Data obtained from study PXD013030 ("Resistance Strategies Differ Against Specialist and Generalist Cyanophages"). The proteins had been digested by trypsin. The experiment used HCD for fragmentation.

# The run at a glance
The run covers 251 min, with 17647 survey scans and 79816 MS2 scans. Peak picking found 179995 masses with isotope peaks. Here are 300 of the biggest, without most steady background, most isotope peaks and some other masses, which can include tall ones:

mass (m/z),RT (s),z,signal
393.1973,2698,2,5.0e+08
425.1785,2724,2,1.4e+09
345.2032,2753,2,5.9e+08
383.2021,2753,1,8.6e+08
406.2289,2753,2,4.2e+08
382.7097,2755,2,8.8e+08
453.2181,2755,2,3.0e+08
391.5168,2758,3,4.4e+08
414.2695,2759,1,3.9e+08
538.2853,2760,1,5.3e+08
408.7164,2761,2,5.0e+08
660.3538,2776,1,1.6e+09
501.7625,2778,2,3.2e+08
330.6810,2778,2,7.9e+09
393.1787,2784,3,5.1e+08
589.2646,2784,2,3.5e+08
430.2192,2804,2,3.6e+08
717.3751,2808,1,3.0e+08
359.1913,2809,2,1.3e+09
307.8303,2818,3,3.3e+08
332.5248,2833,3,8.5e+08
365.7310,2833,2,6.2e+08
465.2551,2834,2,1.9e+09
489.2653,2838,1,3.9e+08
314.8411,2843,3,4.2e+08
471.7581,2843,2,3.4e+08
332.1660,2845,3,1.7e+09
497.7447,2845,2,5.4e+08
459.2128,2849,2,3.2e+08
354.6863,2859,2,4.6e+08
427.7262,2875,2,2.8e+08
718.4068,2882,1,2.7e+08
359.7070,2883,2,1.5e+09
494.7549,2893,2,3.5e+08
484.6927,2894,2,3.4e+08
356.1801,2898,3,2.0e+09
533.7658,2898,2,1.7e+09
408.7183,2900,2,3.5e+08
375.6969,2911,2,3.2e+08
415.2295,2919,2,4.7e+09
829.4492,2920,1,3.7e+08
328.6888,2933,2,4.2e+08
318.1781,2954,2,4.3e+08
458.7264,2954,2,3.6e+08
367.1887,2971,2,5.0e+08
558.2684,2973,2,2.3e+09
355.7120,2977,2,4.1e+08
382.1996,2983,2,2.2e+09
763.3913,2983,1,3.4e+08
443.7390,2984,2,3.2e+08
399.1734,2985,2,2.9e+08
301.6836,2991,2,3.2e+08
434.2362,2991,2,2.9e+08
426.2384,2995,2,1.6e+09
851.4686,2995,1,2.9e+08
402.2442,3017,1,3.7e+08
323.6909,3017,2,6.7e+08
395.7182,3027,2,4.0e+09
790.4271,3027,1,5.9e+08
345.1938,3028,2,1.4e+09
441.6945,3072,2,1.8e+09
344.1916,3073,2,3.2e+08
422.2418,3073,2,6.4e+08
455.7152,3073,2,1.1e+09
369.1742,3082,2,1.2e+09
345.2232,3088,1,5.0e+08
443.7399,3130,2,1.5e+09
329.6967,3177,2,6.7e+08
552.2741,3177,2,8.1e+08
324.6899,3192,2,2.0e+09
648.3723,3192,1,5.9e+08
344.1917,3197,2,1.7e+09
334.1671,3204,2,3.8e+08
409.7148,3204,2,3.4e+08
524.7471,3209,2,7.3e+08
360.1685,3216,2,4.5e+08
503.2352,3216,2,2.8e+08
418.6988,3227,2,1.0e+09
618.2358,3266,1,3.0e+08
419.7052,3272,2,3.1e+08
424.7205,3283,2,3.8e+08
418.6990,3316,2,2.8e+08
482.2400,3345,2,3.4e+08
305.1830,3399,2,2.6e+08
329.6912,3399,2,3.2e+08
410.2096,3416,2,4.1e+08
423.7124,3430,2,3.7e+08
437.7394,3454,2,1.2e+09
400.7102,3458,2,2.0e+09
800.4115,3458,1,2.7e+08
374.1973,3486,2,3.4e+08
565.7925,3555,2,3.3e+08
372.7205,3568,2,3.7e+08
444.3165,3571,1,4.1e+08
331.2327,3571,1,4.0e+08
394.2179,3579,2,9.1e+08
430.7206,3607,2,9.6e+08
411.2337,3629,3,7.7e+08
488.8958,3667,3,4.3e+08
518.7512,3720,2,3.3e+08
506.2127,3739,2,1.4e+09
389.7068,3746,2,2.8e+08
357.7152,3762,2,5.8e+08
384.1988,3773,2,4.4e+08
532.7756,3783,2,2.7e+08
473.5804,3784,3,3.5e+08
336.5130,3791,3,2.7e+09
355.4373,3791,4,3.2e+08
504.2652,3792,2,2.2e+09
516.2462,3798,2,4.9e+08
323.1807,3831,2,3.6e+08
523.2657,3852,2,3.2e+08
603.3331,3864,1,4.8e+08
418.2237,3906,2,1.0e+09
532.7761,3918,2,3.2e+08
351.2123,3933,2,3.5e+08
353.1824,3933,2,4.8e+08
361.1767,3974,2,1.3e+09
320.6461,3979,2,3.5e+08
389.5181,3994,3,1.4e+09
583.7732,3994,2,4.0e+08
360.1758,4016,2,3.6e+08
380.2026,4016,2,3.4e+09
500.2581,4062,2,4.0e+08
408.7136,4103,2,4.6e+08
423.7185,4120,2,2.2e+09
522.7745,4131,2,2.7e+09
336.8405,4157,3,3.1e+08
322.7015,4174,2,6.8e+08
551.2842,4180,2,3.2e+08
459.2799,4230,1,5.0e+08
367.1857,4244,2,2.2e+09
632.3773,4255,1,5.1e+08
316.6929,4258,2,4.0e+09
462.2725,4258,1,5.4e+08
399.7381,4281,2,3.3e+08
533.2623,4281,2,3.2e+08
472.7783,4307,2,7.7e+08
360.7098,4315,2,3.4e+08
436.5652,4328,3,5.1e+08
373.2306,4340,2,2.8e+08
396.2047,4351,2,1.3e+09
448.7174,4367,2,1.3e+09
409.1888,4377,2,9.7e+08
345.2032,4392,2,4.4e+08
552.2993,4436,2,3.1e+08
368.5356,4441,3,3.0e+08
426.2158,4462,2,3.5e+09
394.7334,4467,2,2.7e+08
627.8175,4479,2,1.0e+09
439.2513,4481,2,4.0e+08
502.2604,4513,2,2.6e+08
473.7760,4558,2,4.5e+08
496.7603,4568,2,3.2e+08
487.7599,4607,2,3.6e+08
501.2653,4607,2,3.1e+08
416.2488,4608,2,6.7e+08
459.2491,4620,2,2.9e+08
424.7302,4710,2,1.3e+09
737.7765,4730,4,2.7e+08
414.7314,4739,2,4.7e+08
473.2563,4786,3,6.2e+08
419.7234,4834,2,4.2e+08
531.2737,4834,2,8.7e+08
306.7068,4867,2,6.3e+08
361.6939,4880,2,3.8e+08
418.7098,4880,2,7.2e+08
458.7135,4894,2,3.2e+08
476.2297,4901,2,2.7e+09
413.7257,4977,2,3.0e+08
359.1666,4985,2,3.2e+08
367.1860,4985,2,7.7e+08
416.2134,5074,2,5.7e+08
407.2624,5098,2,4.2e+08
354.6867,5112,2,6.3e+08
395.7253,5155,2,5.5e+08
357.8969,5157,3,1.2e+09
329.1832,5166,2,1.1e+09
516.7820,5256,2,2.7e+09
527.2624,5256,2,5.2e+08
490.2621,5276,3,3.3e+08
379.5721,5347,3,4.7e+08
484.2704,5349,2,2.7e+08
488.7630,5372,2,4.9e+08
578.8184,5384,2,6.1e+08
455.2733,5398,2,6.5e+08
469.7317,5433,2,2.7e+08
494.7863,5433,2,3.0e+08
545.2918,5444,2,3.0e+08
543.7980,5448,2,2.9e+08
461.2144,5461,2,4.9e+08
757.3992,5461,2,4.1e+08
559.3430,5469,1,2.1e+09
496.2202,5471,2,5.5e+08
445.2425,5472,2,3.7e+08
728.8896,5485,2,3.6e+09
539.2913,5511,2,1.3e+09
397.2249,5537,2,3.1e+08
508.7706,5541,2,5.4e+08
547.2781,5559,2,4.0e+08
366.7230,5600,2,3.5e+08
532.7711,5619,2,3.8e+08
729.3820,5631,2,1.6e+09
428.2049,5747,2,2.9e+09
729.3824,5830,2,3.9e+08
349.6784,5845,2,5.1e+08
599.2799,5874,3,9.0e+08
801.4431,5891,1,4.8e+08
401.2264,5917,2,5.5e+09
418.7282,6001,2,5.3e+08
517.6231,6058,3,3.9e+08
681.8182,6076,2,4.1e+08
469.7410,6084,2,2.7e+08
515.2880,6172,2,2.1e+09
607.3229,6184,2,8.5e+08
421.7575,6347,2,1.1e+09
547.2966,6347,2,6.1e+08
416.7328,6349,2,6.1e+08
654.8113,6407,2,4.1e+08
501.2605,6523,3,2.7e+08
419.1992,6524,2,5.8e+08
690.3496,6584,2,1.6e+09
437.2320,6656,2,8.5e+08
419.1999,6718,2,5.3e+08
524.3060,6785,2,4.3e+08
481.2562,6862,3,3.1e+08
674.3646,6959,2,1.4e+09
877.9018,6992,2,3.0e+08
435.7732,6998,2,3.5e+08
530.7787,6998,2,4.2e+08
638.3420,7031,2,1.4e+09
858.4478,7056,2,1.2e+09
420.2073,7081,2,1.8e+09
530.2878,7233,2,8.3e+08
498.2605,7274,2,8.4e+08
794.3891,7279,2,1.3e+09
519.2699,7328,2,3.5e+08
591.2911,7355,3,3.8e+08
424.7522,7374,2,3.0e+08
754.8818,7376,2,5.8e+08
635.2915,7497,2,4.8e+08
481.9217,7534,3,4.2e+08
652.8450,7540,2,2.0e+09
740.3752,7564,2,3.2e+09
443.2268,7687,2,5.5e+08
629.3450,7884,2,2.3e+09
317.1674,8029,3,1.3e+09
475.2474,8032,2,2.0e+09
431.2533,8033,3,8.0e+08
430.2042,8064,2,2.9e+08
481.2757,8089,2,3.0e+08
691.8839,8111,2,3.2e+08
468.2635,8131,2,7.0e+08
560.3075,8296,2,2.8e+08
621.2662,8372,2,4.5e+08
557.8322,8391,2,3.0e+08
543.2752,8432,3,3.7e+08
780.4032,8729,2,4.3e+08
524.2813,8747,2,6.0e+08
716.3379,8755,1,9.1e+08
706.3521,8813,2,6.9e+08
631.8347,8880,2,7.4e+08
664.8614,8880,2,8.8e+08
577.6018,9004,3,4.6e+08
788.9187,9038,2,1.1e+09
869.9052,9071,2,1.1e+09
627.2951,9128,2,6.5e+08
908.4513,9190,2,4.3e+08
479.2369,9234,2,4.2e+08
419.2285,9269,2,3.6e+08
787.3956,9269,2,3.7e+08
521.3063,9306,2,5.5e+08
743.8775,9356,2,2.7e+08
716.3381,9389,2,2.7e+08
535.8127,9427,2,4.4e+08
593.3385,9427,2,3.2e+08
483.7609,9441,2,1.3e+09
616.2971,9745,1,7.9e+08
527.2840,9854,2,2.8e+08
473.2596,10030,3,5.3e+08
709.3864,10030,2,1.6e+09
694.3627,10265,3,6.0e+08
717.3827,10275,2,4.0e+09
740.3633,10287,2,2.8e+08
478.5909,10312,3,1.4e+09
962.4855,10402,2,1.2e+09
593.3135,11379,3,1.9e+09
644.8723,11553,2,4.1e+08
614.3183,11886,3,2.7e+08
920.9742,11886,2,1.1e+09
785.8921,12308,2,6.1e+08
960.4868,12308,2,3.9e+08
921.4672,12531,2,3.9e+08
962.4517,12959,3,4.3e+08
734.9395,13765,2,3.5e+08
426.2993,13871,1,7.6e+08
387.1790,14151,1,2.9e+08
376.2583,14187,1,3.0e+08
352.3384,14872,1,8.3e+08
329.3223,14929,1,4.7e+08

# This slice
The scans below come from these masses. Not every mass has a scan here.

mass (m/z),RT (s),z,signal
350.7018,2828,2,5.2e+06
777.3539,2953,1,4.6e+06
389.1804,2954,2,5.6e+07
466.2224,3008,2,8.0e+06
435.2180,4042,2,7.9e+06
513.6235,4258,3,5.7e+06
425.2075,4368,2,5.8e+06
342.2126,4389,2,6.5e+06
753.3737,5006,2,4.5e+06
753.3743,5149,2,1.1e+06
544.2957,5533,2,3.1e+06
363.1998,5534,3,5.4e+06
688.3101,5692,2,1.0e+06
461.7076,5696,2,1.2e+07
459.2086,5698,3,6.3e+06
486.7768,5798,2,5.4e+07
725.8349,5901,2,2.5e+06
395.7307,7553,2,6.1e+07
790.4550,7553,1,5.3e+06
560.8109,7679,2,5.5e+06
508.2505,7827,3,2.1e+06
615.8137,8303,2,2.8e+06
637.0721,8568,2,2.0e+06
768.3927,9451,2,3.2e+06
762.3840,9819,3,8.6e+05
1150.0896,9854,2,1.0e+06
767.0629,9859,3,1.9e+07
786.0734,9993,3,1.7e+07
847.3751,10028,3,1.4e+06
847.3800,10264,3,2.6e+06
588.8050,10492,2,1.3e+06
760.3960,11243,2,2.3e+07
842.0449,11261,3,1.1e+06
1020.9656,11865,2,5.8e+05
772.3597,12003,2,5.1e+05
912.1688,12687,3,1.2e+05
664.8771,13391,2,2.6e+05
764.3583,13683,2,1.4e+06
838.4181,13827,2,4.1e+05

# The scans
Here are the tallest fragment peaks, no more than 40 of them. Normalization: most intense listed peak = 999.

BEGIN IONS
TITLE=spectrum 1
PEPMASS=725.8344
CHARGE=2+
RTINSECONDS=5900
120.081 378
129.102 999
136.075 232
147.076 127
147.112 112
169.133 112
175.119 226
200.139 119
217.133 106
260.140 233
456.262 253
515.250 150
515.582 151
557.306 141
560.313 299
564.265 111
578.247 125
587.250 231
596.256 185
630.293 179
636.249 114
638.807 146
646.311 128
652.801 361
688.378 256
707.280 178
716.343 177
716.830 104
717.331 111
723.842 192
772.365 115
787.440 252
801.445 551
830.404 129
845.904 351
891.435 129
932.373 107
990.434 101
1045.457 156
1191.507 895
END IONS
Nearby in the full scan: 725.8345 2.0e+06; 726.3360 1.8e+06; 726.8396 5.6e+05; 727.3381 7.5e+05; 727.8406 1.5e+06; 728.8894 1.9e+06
Ions assigned:
- 1191.507: b11
- 652.801: b12^2
- 456.262: b4
- 260.140: b2
- 587.250: b11-18^2
- 596.256: b11^2
- 557.306: b5
- 830.404: b8
- 147.076: y2
- 717.331: p-18^2 13C
- 716.830: p-18^2
- 990.434: b9
Proposed peptide: KMPVTTGDC(cam)SNIAG (0.99)

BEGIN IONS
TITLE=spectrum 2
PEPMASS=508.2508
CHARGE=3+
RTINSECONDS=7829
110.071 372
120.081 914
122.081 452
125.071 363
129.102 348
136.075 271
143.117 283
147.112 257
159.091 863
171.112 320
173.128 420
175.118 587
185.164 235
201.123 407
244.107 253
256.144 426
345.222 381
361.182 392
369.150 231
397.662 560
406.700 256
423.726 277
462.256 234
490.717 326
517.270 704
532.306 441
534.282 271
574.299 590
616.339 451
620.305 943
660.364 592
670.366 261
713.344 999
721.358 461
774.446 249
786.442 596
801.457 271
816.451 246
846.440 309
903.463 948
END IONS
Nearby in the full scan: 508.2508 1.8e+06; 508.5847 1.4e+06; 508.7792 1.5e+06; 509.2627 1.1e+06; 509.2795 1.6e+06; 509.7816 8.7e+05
Ions assigned:
- 713.344: y14^2
- 620.305: y13^2
- 159.091: imm(W)
- 517.270: y5
- 786.442: y8
- 175.118: y1
- 397.662: b8^2
- 616.339: y6
- 256.144: a2
- 345.222: y3
- 110.071: imm(H)
- 171.112: int(GL)
- 143.117: int(GL-28)
- 534.282: y11^2
- 244.107: int(WG)
- 462.256: y9^2
- 369.150: b7^2
Proposed peptide: PWGDGSHGLVGDVAR (0.99)

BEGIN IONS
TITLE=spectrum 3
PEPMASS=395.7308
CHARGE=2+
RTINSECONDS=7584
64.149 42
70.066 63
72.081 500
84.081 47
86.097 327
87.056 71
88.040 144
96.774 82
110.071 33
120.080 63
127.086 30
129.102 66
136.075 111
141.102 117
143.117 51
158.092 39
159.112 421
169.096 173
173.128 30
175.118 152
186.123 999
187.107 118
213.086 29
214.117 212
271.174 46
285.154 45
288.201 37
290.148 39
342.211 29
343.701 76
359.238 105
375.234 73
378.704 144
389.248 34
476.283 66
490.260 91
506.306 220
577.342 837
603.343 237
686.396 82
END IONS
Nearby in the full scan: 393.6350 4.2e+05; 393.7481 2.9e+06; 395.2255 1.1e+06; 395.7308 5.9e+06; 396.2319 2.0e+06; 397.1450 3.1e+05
Ions assigned:
- 186.123: a2
- 577.342: y5
- 72.081: imm(V)
- 86.097: imm(L/I)
- 506.306: y4
- 214.117: b2
- 175.118: y1
- 359.238: y3
- 87.056: a1
- 120.080: imm(F)
- 271.174: y2-17
- 285.154: b3
- 158.092: y1-17
- 290.148: int(AFA)
- 288.201: y2
- 342.211: y3-17
Proposed peptide: NVAFALR (0.99)

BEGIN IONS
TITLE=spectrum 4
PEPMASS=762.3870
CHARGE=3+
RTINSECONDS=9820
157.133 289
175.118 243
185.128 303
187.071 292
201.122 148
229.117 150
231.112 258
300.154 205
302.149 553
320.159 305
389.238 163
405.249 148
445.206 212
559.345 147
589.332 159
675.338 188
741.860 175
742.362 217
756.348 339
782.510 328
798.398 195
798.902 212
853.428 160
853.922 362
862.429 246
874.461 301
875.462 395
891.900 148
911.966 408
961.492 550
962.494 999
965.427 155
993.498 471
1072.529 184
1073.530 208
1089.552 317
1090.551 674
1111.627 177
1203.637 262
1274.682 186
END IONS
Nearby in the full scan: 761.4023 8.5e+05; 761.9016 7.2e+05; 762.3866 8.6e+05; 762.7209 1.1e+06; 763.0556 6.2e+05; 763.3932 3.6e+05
Ions assigned:
- 993.498: y18^2
- 911.966: y17^2
- 853.922: y16-17^2
- 187.071: b2
- 862.429: y16^2
- 742.362: y14^2 13C
- 798.902: y15^2 13C
- 445.206: b4-18
- 300.154: b3
- 798.398: y15^2
- 741.860: y14^2
- 389.238: y3
- 853.428: y16-18^2
- 559.345: y5
Proposed peptide: EGIYVQLSHN(deam)GDGQQVAVLEK (0.80)

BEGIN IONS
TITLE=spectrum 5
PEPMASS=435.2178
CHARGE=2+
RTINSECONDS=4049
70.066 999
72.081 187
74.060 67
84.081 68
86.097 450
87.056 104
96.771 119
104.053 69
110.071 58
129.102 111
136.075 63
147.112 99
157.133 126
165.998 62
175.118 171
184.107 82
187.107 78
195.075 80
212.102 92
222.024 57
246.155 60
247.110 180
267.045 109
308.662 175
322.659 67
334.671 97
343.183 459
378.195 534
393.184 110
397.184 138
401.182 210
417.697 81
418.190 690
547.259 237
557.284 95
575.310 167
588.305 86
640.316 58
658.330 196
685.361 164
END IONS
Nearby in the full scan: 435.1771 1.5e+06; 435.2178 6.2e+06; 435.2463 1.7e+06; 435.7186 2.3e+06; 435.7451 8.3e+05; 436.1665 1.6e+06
Ions assigned:
- 70.066: imm(P)
- 378.195: y7^2
- 401.182: y4
- 658.330: y6
- 247.110: y2
- 87.056: a1
- 557.284: y5
- 212.102: b2
- 184.107: a2
- 195.075: b2-17
- 104.053: imm(M)
- 74.060: imm(T)
- 640.316: y6-18
Proposed peptide: NPTRPGPM (0.98)

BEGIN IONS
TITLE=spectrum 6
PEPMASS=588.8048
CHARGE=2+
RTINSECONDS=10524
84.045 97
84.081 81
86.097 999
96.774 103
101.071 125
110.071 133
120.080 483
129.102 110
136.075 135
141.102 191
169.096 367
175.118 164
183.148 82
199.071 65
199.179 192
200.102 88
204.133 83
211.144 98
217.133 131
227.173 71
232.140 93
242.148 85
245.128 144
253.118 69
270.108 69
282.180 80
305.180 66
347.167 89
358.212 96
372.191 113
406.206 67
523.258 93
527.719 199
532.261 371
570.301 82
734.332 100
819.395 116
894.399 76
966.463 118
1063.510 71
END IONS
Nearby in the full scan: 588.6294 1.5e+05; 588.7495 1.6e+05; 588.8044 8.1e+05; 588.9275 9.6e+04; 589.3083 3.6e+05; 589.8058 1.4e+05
Ions assigned:
- 86.097: imm(L/I)
- 120.080: imm(F)
- 532.261: y9^2
- 245.128: int(PF)
- 110.071: imm(H)
- 217.133: int(PF-28)
- 101.071: imm(Q)
- 966.463: y8
- 819.395: y7
- 211.144: b2
- 84.045: imm(Q-17)
- 358.212: b3
- 523.258: y9-18^2
- 242.148: int(LQ)
- 183.148: a2
- 1063.510: y9
- 253.118: y2
Proposed peptide: IPFLQSTHSF (0.55)

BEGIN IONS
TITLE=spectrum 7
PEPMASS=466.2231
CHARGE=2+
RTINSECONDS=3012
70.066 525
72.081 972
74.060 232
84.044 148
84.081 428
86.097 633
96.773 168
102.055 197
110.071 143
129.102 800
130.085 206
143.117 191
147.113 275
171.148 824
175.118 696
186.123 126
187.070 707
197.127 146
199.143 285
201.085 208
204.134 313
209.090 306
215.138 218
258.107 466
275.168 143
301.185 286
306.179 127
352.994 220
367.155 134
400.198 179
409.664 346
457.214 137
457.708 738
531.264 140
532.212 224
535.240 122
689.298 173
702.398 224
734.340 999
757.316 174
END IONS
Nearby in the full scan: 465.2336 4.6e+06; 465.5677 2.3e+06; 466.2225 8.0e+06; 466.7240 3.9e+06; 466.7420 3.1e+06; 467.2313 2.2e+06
Ions assigned:
- 457.708: p-17^2
- 175.118: y1
- 70.066: imm(P)
- 532.212: b4
- 102.055: imm(E)
- 757.316: b6
- 84.044: imm(E-18)
- 531.264: y4
- 457.214: p-18^2
Proposed peptide: RDEMPQR (0.55); EIADSDPGK (0.15)
The fragments do not clearly separate these candidates.

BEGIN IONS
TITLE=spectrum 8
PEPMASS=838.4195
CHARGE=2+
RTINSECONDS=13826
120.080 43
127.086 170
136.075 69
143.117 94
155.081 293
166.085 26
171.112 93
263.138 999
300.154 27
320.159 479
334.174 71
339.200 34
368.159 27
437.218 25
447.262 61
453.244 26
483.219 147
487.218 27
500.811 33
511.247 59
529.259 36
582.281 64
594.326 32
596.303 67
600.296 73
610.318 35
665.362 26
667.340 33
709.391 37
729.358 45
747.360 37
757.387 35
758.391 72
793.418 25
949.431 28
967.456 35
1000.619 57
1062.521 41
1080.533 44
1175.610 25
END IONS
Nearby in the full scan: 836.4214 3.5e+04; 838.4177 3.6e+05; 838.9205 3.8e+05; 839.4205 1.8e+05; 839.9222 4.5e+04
Ions assigned:
- 263.138: y2
- 320.159: y3
- 155.081: int(GP)
- 127.086: int(GP-28)
- 483.219: y4
- 143.117: a2
- 171.112: b2
- 600.296: b7
- 334.174: int(GYL)
- 136.075: imm(Y)
- 596.303: y5
- 582.281: b7-18
- 511.247: b6-18
- 729.358: b8-18
- 1080.533: b11
- 120.080: imm(F)
- 1062.521: b11-18
- 709.391: y6
- 747.360: b8
- 529.259: b6
- 967.456: b10
- 949.431: b10-18
- 368.159: int(FGY)
- 300.154: b3
- 166.085: y1
- 1175.610: b12-18
Proposed peptide: GLETGAAFGYLLYGPF (0.99)

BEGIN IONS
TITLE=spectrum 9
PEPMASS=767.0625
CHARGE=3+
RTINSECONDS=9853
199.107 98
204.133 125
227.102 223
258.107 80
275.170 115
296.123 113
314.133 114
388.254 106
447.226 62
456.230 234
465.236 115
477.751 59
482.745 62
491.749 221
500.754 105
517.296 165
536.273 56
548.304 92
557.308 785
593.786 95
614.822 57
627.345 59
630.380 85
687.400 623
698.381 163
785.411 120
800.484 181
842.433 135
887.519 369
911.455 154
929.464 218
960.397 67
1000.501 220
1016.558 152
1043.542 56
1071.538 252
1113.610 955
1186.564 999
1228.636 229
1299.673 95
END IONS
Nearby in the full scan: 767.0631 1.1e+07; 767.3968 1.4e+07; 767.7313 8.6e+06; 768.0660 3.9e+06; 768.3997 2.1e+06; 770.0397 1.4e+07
Ions assigned:
- 1186.564: b12
- 1113.610: y11
- 557.308: y11^2
- 687.400: y7
- 887.519: y9
- 1071.538: b11
- 456.230: b9-18^2
- 1228.636: y12
- 227.102: int(PE)
- 491.749: b10-18^2
- 1000.501: b10
- 929.464: b9
- 800.484: y8
- 517.296: y5
- 698.381: b6
- 911.455: b9-18
- 1016.558: y10
- 842.433: b8
- 204.133: y2
- 785.411: b7
- 275.170: y3
- 465.236: b9^2
- 314.133: int(PES)
- 296.123: int(PES-18)
- 388.254: y4
- 500.754: b10^2
- 199.107: int(PE-28)
- 593.786: b12^2
- 1299.673: y13
- 548.304: y11-18^2
- 630.380: y6
- 258.107: int(AAD)
- 627.345: b5
- 614.822: y12^2
- 536.273: b11^2
- 1043.542: a11
Proposed peptide: LIRDEASGSAADPESIGIELAGK (0.99)

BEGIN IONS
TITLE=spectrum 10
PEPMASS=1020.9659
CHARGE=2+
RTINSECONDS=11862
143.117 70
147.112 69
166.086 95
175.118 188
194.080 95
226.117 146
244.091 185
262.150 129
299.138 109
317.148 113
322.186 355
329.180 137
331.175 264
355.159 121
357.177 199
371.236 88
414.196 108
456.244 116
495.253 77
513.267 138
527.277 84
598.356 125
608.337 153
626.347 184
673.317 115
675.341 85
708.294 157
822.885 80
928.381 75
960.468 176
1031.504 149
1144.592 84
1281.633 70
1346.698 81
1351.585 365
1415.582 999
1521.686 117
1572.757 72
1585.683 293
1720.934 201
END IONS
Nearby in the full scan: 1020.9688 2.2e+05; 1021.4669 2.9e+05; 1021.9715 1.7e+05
Ions assigned:
- 1415.582: y12
- 1351.585: y12-64
- 1585.683: y14
- 357.177: b4
- 175.118: y1
- 244.091: b3
- 626.347: b7
- 708.294: y12^2
- 608.337: b7-18
- 513.267: b6
- 329.180: a4
- 262.150: y2
- 598.356: a7
- 1521.686: y14-64
- 456.244: b5
- 495.253: b6-18
- 928.381: y8
Proposed peptide: GADLVGLPENFAFM(ox)GEDSR (0.90)

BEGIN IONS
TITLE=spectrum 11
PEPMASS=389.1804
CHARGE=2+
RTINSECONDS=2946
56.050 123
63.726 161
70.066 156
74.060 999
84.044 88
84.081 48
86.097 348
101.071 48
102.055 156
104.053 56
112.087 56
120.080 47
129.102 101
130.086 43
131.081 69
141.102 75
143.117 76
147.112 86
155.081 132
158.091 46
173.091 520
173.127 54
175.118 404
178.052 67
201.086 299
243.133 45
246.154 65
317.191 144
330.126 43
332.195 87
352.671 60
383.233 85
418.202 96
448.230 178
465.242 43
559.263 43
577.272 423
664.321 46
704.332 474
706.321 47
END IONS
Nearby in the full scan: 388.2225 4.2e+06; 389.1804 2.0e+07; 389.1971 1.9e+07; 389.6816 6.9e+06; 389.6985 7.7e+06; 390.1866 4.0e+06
Ions assigned:
- 173.091: a2
- 577.272: y5
- 175.118: y1
- 201.086: b2
- 448.230: y4
- 102.055: imm(E)
- 317.191: y3
- 84.044: imm(E-18)
- 246.154: y2
- 104.053: imm(M)
- 112.087: imm(R-17)
- 706.321: y6
- 158.091: y1-17
- 559.263: y5-18
- 330.126: b3
Proposed peptide: AEEMAAR (0.99)

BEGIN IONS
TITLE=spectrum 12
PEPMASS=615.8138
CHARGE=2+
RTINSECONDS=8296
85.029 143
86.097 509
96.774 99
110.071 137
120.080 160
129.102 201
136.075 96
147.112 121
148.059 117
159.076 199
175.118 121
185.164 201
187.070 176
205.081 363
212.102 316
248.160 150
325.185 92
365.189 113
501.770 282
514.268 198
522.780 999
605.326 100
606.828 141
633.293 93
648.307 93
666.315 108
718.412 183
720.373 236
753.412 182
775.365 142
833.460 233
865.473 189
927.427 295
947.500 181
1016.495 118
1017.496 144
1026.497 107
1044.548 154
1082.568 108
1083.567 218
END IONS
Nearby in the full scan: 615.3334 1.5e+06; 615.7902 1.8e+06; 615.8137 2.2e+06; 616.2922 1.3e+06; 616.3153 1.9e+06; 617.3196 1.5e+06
Ions assigned:
- 522.780: y9^2
- 86.097: imm(L/I)
- 212.102: int(PN)
- 720.373: y6
- 833.460: y7
- 129.102: y1-18
- 159.076: a2
- 514.268: y9-17^2
- 947.500: y8
- 187.070: b2
- 1044.548: y9
- 248.160: y2
- 147.112: y1
- 325.185: int(PNL)
Proposed peptide: DAPNLTELETK (0.99)

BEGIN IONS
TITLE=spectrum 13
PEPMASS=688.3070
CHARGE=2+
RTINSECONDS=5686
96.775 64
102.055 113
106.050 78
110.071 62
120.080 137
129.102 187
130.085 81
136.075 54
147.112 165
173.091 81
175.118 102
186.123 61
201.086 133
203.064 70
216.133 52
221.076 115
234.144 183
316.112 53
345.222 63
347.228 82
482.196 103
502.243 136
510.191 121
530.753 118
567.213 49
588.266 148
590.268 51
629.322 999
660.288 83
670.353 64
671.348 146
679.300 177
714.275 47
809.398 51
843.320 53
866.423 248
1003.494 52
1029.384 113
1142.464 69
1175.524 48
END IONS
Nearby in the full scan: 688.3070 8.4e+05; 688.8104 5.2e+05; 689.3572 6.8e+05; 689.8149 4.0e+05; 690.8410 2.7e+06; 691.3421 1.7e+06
Ions assigned:
- 866.423: y8
- 129.102: y1-18
- 234.144: y2
- 679.300: p-18^2
- 147.112: y1
- 588.266: y11^2
- 120.080: imm(F)
- 502.243: y9^2
- 201.086: b2
- 510.191: b5
- 530.753: y10^2
- 102.055: imm(E)
- 1029.384: b10
- 482.196: a5
- 347.228: y3
- 173.091: a2
- 130.085: y1-17
- 1142.464: b11
- 110.071: imm(H)
- 316.112: b3
- 843.320: b8
- 216.133: y2-18
- 809.398: y7
- 567.213: b6
- 1175.524: y11
- 714.275: b7
Proposed peptide: AEDGHGFEGELSK (0.99)

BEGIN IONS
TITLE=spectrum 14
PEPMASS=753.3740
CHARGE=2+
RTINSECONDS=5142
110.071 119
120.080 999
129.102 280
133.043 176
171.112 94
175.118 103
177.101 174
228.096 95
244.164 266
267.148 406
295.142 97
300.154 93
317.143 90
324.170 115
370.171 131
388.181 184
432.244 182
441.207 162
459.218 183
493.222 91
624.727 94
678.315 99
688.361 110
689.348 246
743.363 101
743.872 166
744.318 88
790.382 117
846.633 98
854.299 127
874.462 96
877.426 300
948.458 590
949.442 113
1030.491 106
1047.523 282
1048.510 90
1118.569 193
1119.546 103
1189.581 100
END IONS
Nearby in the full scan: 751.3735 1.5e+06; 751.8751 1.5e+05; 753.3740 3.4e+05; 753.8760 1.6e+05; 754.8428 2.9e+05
Ions assigned:
- 948.458: y10
- 877.426: y9
- 1047.523: y11
- 129.102: y1-18
- 689.348: y7
- 1118.569: y12
- 388.181: b5
- 459.218: b6
- 441.207: b6-18
- 370.171: b5-18
- 790.382: y8
- 1030.491: y11-17
- 228.096: b3-18
- 493.222: y5
- 317.143: b4
Proposed peptide: SSAAAAVASTPVSSN(deam)GK (0.85)

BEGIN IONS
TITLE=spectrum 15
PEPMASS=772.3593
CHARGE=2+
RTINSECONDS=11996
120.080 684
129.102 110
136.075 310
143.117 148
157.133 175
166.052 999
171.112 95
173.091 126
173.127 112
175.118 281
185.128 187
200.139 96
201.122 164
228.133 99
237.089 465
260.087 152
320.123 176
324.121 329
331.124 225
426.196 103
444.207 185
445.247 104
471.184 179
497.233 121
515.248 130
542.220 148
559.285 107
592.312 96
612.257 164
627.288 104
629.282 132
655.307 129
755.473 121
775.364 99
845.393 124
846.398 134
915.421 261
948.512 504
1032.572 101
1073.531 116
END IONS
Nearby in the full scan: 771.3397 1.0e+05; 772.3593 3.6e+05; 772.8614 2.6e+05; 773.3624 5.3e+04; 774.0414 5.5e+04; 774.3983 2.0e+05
Ions assigned:
- 166.052: y1
- 120.080: imm(F)
- 237.089: y2
- 324.121: y3
- 136.075: imm(Y)
- 915.421: y8
- 331.124: b4
- 185.128: int(AL)
- 444.207: b5
- 471.184: y4
- 157.133: int(AL-28)
- 612.257: b7-17
- 260.087: b3
- 542.220: y5
- 629.282: b7
- 515.248: b6
- 655.307: y6
- 173.091: y2-64
- 497.233: b6-18
- 1073.531: b11
- 426.196: b5-18
- 592.312: int(PYLAF)
Proposed peptide: SGDALANPYLAFSAM(ox) (0.99)

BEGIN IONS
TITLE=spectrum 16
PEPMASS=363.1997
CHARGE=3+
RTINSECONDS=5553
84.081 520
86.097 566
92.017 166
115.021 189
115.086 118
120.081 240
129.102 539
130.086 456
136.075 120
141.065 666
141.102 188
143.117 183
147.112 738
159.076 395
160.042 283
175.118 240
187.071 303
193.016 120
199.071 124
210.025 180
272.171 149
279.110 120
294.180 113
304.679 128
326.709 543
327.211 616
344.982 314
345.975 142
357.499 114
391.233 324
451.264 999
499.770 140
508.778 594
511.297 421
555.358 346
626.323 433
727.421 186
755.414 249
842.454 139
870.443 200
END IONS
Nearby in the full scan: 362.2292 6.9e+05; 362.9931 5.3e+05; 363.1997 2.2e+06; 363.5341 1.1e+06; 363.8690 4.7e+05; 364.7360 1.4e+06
Ions assigned:
- 451.264: y8^2
- 147.112: y1
- 508.778: y9^2
- 86.097: imm(L/I)
- 129.102: y1-18
- 84.081: imm(K-17)
- 130.086: y1-17
- 159.076: a2
- 391.233: y3
- 187.071: b2
- 120.081: imm(F)
- 499.770: y9-18^2
- 294.180: y2
Proposed peptide: ADGSRPLPFK (0.99)

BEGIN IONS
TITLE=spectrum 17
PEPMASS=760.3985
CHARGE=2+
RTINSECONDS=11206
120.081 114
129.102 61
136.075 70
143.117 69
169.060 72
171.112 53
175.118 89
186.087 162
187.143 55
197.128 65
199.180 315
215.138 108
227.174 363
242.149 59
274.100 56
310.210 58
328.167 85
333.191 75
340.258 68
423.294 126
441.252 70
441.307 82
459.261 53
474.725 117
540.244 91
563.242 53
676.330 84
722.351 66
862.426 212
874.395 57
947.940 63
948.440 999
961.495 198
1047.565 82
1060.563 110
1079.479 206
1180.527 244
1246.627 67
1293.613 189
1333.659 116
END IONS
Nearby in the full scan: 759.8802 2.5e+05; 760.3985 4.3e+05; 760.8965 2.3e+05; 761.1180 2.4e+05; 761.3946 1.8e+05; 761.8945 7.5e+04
Ions assigned:
- 948.440: y8
- 227.174: b2
- 199.180: a2
- 1180.527: y10
- 1079.479: y9
- 1293.613: y11
- 423.294: b4-18
- 474.725: y8^2
- 215.138: int(LT)
- 540.244: y9^2
- 175.118: y1
- 441.307: b4
- 340.258: b3
- 722.351: y6
- 197.128: int(LT-18)
- 187.143: int(LT-28)
- 459.261: int(ILTM)
Proposed peptide: LILTMPESMSIER (0.99)

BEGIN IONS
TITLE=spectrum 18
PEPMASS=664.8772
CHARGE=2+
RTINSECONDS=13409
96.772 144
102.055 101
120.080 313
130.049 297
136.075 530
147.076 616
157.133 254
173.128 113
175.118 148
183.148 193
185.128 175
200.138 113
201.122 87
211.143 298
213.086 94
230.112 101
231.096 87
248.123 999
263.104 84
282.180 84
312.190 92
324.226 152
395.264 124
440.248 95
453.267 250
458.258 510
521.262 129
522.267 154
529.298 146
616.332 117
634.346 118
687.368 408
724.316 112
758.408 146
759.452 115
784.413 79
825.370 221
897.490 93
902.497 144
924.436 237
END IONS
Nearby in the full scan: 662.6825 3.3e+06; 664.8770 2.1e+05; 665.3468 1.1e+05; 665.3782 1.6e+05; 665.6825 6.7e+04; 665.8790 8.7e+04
Ions assigned:
- 248.123: y2
- 147.076: y1
- 136.075: imm(Y)
- 458.258: y4
- 687.368: int(PLLEYA)
- 211.143: int(IP)
- 130.049: y1-17
- 157.133: a2
- 453.267: int(PLLE)
- 183.148: int(IP-28)
- 185.128: b2
- 324.226: int(IPL)
- 529.298: y5
- 395.264: b4
- 616.332: int(PLLEY)
- 102.055: imm(E)
- 230.112: y2-18
- 440.248: y4-18
- 312.190: int(PIT)
- 231.096: y2-17
- 282.180: b3
Proposed peptide: AIPLLEYAPITQ (0.99)

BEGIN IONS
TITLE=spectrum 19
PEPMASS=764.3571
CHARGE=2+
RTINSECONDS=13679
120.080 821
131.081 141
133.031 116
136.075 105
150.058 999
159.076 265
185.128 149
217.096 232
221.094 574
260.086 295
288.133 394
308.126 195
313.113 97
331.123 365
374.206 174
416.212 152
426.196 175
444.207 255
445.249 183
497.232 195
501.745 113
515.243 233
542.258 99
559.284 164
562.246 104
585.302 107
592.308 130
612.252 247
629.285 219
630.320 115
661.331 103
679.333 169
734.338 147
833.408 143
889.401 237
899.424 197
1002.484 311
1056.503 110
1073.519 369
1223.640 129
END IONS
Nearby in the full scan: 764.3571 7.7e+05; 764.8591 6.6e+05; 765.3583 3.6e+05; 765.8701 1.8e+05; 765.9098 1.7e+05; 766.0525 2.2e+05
Relative to scan 15, the neutral mass is about 16.00 Da lighter. Recurring here: that scan's b3, b4, b5, b6, b7 and b11. Moved by the same mass: that scan's y3 to 308.126, y8 to 899.424.
Ions assigned:
- 150.058: y1
- 120.080: imm(F)
- 221.094: y2
- 1073.519: b11
- 331.123: b4
- 1002.484: b10
- 260.086: b3
- 159.076: int(SA)
- 444.207: b5
- 889.401: b9
- 515.243: b6
- 629.285: b7
- 899.424: y8
- 497.232: b6-18
- 308.126: y3
- 426.196: b5-18
- 374.206: int(PYL)
- 416.212: a5
- 185.128: int(AL)
- 131.081: int(SA-28)
- 592.308: int(PYLAF)
- 1056.503: b11-17
- 136.075: imm(Y)
- 313.113: b4-18
Proposed peptide: SGDALANPYLAFSAM (0.99)

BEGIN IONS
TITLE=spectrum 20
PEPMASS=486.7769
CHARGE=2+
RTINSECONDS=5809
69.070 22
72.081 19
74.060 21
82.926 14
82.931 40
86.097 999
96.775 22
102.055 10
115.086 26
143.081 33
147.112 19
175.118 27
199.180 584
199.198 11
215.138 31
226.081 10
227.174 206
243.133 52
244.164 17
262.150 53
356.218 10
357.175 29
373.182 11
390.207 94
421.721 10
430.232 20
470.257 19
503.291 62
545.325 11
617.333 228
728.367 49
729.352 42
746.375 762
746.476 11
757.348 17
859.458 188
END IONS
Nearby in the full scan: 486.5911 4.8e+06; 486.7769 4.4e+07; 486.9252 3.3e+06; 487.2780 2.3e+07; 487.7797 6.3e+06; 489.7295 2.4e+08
Ions assigned:
- 86.097: imm(L/I)
- 746.375: y6
- 199.180: a2
- 617.333: y5
- 227.174: b2
- 859.458: y7
- 390.207: y3
- 503.291: y4
- 262.150: y2
- 243.133: int(LE)
- 728.367: y6-18
- 729.352: y6-17
- 215.138: int(LE-28)
- 357.175: int(LEN)
- 175.118: y1
- 430.232: y7^2
- 470.257: b4
- 373.182: y3-17
- 421.721: y7-17^2
- 102.055: imm(E)
- 356.218: b3
Proposed peptide: ILENLQSR (0.99)

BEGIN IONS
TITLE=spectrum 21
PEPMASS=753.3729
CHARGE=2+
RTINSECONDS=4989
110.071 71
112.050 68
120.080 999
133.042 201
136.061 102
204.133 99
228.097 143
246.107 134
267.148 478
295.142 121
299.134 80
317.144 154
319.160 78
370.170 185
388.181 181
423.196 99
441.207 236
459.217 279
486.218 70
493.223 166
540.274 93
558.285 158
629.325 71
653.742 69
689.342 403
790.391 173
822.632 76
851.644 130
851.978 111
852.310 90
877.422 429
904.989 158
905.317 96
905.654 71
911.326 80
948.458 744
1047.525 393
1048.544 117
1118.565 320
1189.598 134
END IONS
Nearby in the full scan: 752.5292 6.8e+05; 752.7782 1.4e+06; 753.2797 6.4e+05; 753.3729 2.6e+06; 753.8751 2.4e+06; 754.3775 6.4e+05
Same precursor as scan 14, but 3 min earlier. Recurring here: scan 14's b6, y5, y7, y8, y9, y10, y11 and y12.
Ions assigned:
- 948.458: y10
- 877.422: y9
- 689.342: y7
- 1047.525: y11
- 1118.565: y12
- 459.217: b6
- 441.207: b6-18
- 370.170: b5-18
- 388.181: b5
- 790.391: y8
- 493.223: y5
- 558.285: b7
- 317.144: b4
- 228.097: b3-18
- 246.107: b3
- 1189.598: y13
- 204.133: y2
- 540.274: b7-18
- 299.134: b4-18
- 319.160: y3
- 629.325: b8
- 486.218: int(PVSSN(deam))
Proposed peptide: SSAAAAVASTPVSSN(deam)GK (0.98)

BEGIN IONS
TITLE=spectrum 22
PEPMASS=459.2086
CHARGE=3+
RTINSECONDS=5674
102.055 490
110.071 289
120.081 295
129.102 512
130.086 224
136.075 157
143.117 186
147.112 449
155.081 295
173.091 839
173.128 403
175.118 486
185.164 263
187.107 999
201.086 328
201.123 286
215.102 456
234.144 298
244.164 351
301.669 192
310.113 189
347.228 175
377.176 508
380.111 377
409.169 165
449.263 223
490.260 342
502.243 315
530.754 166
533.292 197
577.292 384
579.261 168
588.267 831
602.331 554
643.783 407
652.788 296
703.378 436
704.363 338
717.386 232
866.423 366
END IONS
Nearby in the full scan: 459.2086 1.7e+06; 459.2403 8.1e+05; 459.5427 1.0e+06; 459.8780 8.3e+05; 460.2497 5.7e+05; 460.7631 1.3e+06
The same neutral mass as scan 13, at another charge and at about the same time. Shared peaks include that scan's b2, y1, y2, y3, y8, y9^2, y10^2 and y11^2.
Ions assigned:
- 173.091: a2
- 588.267: y11^2
- 129.102: y1-18
- 102.055: imm(E)
- 147.112: y1
- 643.783: y12-18^2
- 866.423: y8
- 201.086: b2
- 502.243: y9^2
- 234.144: y2
- 652.788: y12^2
- 120.081: imm(F)
- 110.071: imm(H)
- 130.086: y1-17
- 533.292: y5
- 310.113: int(DGH)
- 347.228: y3
- 579.261: y11-18^2
- 530.754: y10^2
Proposed peptide: AEDGHGFEGELSK (0.99)

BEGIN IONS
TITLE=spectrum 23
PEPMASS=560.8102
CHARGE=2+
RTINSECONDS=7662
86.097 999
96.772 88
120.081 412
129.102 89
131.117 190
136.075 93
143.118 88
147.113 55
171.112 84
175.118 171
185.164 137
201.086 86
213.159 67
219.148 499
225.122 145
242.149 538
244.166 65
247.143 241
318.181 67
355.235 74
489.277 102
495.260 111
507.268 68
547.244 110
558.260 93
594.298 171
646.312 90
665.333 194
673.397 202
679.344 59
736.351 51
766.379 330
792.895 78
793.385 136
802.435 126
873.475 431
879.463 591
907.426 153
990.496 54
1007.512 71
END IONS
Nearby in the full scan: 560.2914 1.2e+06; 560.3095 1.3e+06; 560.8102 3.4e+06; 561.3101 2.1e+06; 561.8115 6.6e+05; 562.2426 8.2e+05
Ions assigned:
- 86.097: imm(L/I)
- 879.463: y9
- 242.149: b2
- 120.081: imm(F)
- 766.379: y8
- 665.333: y7
- 175.118: y1
- 594.298: y6
- 225.122: b2-17
- 495.260: y10-18^2
- 355.235: b3
- 1007.512: y10
- 507.268: y5
- 990.496: y10-17
Proposed peptide: IQLTASGGAFR (0.99)
Probable co-eluting peptide: FVAELATVNR, charge 2, m/z 560.31; its peaks: b2 247.143, b3 318.181, y4 489.277, y6 673.397, y7 802.435, y8 873.475

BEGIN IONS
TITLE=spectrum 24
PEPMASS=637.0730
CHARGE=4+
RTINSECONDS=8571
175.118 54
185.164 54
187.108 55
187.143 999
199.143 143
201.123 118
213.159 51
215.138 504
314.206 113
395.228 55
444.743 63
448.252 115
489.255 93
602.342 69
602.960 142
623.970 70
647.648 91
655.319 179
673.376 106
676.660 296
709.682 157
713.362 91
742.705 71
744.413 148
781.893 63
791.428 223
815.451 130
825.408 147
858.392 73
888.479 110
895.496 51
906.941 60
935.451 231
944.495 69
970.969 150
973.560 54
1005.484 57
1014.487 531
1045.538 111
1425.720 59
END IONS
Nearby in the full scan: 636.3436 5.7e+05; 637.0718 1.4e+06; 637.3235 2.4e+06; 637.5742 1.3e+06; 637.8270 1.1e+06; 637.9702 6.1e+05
Ions assigned:
- 187.143: a2
- 215.138: b2
- 791.428: b8
- 825.408: y14-18^2
- 199.143: int(VV)
- 314.206: b3
- 888.479: y8
- 444.743: y8^2
- 187.108: int(VS)
- 395.228: y3
- 185.164: int(LV-28)
- 213.159: int(LV)
Proposed peptide: TLVVSAGYSH(cam)PVEMEPPEGITFK (0.15); TLVVSAGYSHPVEM(cam)EPPEGITFK (0.10); TLVVSAGYSHPVEME(cam)PPEGITFK (0.05); TLVVSAGYSHPVE(cam)MEPPEGITFK (0.05)
These differ only in where the modification sits.

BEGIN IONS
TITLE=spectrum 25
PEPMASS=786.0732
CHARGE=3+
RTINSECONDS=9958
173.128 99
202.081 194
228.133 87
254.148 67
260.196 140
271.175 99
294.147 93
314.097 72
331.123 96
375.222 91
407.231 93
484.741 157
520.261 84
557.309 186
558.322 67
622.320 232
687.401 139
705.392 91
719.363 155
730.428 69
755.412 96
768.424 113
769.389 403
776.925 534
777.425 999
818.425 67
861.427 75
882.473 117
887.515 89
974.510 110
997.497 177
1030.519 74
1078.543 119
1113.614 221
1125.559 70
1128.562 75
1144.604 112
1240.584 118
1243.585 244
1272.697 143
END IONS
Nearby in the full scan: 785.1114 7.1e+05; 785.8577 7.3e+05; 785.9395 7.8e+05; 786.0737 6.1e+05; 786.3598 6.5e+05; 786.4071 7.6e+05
Ions assigned:
- 1243.585: b12
- 1113.614: y11
- 557.309: y11^2
- 484.741: b9-18^2
- 687.401: y7
- 887.515: y9
- 520.261: b10-18^2
- 1128.562: b11
Proposed peptide: LIRDE(cam)ASGSAADPESIGIELAGK (0.10); LIRD(cam)EASGSAADPESIGIELAGK (0.10); (cam)-LIRDEASGSAADPESIGIELAGK (0.05)
These differ only in where the modification sits.

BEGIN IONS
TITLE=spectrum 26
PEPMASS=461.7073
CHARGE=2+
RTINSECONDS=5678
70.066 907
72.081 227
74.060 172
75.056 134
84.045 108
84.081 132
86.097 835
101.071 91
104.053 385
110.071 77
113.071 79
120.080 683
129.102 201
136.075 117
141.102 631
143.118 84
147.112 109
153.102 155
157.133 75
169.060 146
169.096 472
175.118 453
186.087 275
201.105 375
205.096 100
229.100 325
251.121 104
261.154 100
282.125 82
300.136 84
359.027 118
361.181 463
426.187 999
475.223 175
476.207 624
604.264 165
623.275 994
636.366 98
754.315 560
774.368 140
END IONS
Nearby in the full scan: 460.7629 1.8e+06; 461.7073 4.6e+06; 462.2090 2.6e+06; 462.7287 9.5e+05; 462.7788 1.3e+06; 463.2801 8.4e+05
Ions assigned:
- 426.187: y7^2
- 623.275: y5
- 70.066: imm(P)
- 120.080: imm(F)
- 141.102: a2
- 476.207: y4
- 754.315: y6
- 169.096: b2
- 361.181: y3
- 175.118: y1
- 104.053: imm(M)
- 201.105: int(PM-28)
- 229.100: int(PM)
- 300.136: b3
- 282.125: b3-18
Proposed peptide: APMFN(deam)ADR (0.98)

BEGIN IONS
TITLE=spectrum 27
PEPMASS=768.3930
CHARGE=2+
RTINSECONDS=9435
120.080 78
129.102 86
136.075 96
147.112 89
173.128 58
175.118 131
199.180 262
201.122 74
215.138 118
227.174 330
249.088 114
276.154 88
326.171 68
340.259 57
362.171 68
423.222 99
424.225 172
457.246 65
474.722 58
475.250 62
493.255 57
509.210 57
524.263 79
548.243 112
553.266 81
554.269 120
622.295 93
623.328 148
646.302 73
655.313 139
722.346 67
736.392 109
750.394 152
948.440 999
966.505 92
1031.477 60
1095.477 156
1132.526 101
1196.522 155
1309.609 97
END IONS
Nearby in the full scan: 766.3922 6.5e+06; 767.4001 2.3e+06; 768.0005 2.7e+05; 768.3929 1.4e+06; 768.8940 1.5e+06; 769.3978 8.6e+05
Relative to scan 17, the neutral mass is about 15.99 Da heavier. Recurring here: scan 17's b2, b3, y1, y6, y8 and y8^2. Shifted by that mass, divided by the ion's charge: that scan's y9 to 1095.477, y9^2 to 548.243, y10 to 1196.522, y11 to 1309.609.
Ions assigned:
- 948.440: y8
- 227.174: b2
- 199.180: a2
- 1095.477: y9
- 1196.522: y10
- 655.313: y11^2
- 175.118: y1
- 215.138: int(LT)
- 249.088: int(TM(ox))
- 548.243: y9^2
- 736.392: p-64^2
- 1132.526: y10-64
- 1309.609: y11
- 201.122: int(SI)
- 646.302: y11-18^2
- 362.171: int(LTM(ox))
- 722.346: y6
- 1031.477: y9-64
- 173.128: int(SI-28)
- 474.722: y8^2
- 340.259: b3
Proposed peptide: LILTM(ox)PESMSIER (0.99)

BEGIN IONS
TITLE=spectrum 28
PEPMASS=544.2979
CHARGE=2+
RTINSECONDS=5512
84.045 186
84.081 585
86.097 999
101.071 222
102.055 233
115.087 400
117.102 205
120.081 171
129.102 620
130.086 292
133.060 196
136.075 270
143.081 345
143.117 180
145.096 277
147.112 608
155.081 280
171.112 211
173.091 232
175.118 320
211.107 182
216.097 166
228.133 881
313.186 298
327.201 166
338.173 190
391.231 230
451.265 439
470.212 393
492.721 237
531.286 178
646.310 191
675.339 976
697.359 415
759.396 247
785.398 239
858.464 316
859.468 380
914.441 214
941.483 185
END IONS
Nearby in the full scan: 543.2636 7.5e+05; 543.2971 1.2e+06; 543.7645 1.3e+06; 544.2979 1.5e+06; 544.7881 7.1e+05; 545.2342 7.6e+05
Same neutral mass as scan 16, in a different charge state. Shared peaks include scan 16's y1, y3 and y8^2.
Ions assigned:
- 86.097: imm(L/I)
- 129.102: y1-18
- 147.112: y1
- 84.081: imm(K-17)
- 451.265: y8^2
- 697.359: b7
- 130.086: y1-17
- 391.231: y3
- 941.483: b9
- 120.081: imm(F)
- 216.097: a3
Proposed peptide: ADGSRPLPFK (0.90)

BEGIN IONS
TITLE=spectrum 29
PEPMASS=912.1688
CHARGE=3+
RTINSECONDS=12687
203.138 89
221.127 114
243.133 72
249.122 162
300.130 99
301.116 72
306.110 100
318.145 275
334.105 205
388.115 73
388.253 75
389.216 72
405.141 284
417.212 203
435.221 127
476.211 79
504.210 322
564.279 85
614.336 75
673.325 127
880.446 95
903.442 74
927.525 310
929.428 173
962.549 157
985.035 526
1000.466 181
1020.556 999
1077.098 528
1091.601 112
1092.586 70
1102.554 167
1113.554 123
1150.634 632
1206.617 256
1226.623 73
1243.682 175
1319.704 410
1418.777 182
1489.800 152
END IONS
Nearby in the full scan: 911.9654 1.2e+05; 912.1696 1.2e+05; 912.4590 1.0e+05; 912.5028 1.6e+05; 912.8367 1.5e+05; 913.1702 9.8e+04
Ions assigned:
- 1020.556: y20^2
- 1150.634: y22^2
- 1077.098: y21^2
- 985.035: y19^2
- 927.525: y18^2
- 318.145: b3-18
- 417.212: b4-18
- 1243.682: y24^2
- 249.122: b2
- 435.221: b4
- 221.127: a2
- 564.279: b5-18
- 388.253: y3
Proposed peptide: FTSVFIAN(deam)GASGLRPITSADQLVQLK (0.85)

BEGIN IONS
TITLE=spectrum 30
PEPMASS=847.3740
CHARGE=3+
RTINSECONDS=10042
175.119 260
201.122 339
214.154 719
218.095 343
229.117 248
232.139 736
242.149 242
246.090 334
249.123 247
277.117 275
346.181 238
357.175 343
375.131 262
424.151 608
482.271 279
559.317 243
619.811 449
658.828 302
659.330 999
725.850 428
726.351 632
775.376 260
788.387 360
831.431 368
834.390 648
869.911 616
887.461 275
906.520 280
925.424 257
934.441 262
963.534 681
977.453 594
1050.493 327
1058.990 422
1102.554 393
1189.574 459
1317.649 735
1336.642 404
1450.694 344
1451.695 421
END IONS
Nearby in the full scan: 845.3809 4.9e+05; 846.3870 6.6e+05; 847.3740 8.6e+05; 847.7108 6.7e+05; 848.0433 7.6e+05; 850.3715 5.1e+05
Ions assigned:
- 232.139: y2
- 963.534: y8
- 834.390: y15^2
- 869.911: y16^2
- 424.151: b3
- 977.453: y18^2
- 1058.990: y19^2
- 482.271: y8^2
- 277.117: b2
- 175.119: y1
- 925.424: y17-17^2
- 249.123: a2
- 559.317: y5
Proposed peptide: FEM(ox)YSQASC(cam)GDDGLPH(cam)LIVDGR (0.35)

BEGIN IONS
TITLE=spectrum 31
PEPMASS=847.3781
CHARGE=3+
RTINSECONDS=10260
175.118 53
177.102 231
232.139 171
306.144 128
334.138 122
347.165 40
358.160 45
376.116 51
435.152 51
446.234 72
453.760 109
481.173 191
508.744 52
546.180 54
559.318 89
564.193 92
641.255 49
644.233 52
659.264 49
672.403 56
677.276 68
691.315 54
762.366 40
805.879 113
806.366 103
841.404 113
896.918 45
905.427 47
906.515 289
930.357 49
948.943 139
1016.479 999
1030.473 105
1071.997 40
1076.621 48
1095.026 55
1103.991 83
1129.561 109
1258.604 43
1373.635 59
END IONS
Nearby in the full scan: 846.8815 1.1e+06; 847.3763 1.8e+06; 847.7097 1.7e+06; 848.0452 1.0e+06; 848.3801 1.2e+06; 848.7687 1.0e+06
Ions assigned:
- 906.515: y8
- 177.102: a1
- 481.173: b3
- 232.139: y2
- 948.943: y18^2
- 306.144: a2
- 334.138: b2
- 805.879: y15^2
- 841.404: y16^2
- 453.760: y8^2
- 1030.473: y19^2
- 559.318: y5
- 1103.991: y20^2
- 446.234: y4
- 672.403: y6
- 175.118: y1
- 644.233: b4
- 930.357: b7
- 1076.621: y10
- 905.427: y17^2
- 896.918: y17-17^2
- 347.165: y3
- 762.366: y14^2
- 1071.997: y20-64^2
Proposed peptide: (cam)-FEM(ox)YSQASC(cam)GDDGLPHLIVDGR (0.65); FE(cam)M(ox)YSQASC(cam)GDDGLPHLIVDGR (0.05)
These differ only in where the modification sits.

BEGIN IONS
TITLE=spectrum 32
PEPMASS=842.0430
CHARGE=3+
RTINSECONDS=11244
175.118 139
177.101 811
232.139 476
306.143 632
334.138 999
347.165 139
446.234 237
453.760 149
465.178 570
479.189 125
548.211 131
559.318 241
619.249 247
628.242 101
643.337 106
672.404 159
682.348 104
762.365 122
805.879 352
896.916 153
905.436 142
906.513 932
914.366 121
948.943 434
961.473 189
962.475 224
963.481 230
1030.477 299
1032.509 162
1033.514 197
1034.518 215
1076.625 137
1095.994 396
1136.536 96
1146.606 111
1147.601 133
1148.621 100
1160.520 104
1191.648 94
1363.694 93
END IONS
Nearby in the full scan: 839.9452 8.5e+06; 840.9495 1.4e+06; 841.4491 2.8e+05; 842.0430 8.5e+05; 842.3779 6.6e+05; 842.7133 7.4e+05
Ions assigned:
- 334.138: b2
- 906.513: y8
- 177.101: a1
- 306.143: a2
- 465.178: b3
- 232.139: y2
- 948.943: y18^2
- 1095.994: y20^2
- 805.879: y15^2
- 1030.477: y19^2
- 559.318: y5
- 446.234: y4
- 672.404: y6
- 896.916: y17-17^2
- 453.760: y8^2
- 905.436: y17^2
- 347.165: y3
- 175.118: y1
- 1076.625: y10
- 762.365: y14^2
- 914.366: b7
- 1160.520: y21^2
- 682.348: y13^2
- 628.242: b4
- 1191.648: y11
- 1363.694: y13
Proposed peptide: (cam)-FEMYSQASC(cam)GDDGLPHLIVDGR (0.85)

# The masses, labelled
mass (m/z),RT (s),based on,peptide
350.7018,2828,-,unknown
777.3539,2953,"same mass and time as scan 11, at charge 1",AEEMAAR
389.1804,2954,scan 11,AEEMAAR
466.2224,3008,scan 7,RDEMPQR (uncertain)
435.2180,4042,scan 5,NPTRPGPM
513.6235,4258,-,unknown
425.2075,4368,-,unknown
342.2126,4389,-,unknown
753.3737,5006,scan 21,SSAAAAVASTPVSSN(deam)GK
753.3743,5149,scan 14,SSAAAAVASTPVSSN(deam)GK
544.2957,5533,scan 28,ADGSRPLPFK
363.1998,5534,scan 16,ADGSRPLPFK
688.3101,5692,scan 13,AEDGHGFEGELSK
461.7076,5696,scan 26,APMFN(deam)ADR
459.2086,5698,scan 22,AEDGHGFEGELSK
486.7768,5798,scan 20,ILENLQSR
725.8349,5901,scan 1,KMPVTTGDC(cam)SNIAG
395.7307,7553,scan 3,NVAFALR
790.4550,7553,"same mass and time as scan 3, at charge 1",NVAFALR
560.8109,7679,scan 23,IQLTASGGAFR
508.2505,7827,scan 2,PWGDGSHGLVGDVAR
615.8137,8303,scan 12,DAPNLTELETK
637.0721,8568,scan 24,TLVVSAGYSH(cam)PVEMEPPEGITFK (only a guess)
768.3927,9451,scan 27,LILTM(ox)PESMSIER
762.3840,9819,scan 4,EGIYVQLSHN(deam)GDGQQVAVLEK (uncertain)
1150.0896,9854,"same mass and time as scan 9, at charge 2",LIRDEASGSAADPESIGIELAGK
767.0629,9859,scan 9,LIRDEASGSAADPESIGIELAGK
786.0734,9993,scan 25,LIRDE(cam)ASGSAADPESIGIELAGK (only a guess)
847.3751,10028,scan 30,FEM(ox)YSQASC(cam)GDDGLPH(cam)LIVDGR (only a guess)
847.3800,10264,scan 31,(cam)-FEM(ox)YSQASC(cam)GDDGLPHLIVDGR (uncertain)
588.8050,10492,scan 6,IPFLQSTHSF (uncertain)
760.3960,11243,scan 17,LILTMPESMSIER
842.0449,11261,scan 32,(cam)-FEMYSQASC(cam)GDDGLPHLIVDGR
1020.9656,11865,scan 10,GADLVGLPENFAFM(ox)GEDSR
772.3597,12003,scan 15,SGDALANPYLAFSAM(ox)
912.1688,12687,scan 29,FTSVFIAN(deam)GASGLRPITSADQLVQLK
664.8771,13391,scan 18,AIPLLEYAPITQ
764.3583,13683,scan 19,SGDALANPYLAFSAM
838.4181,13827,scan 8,GLETGAAFGYLLYGPF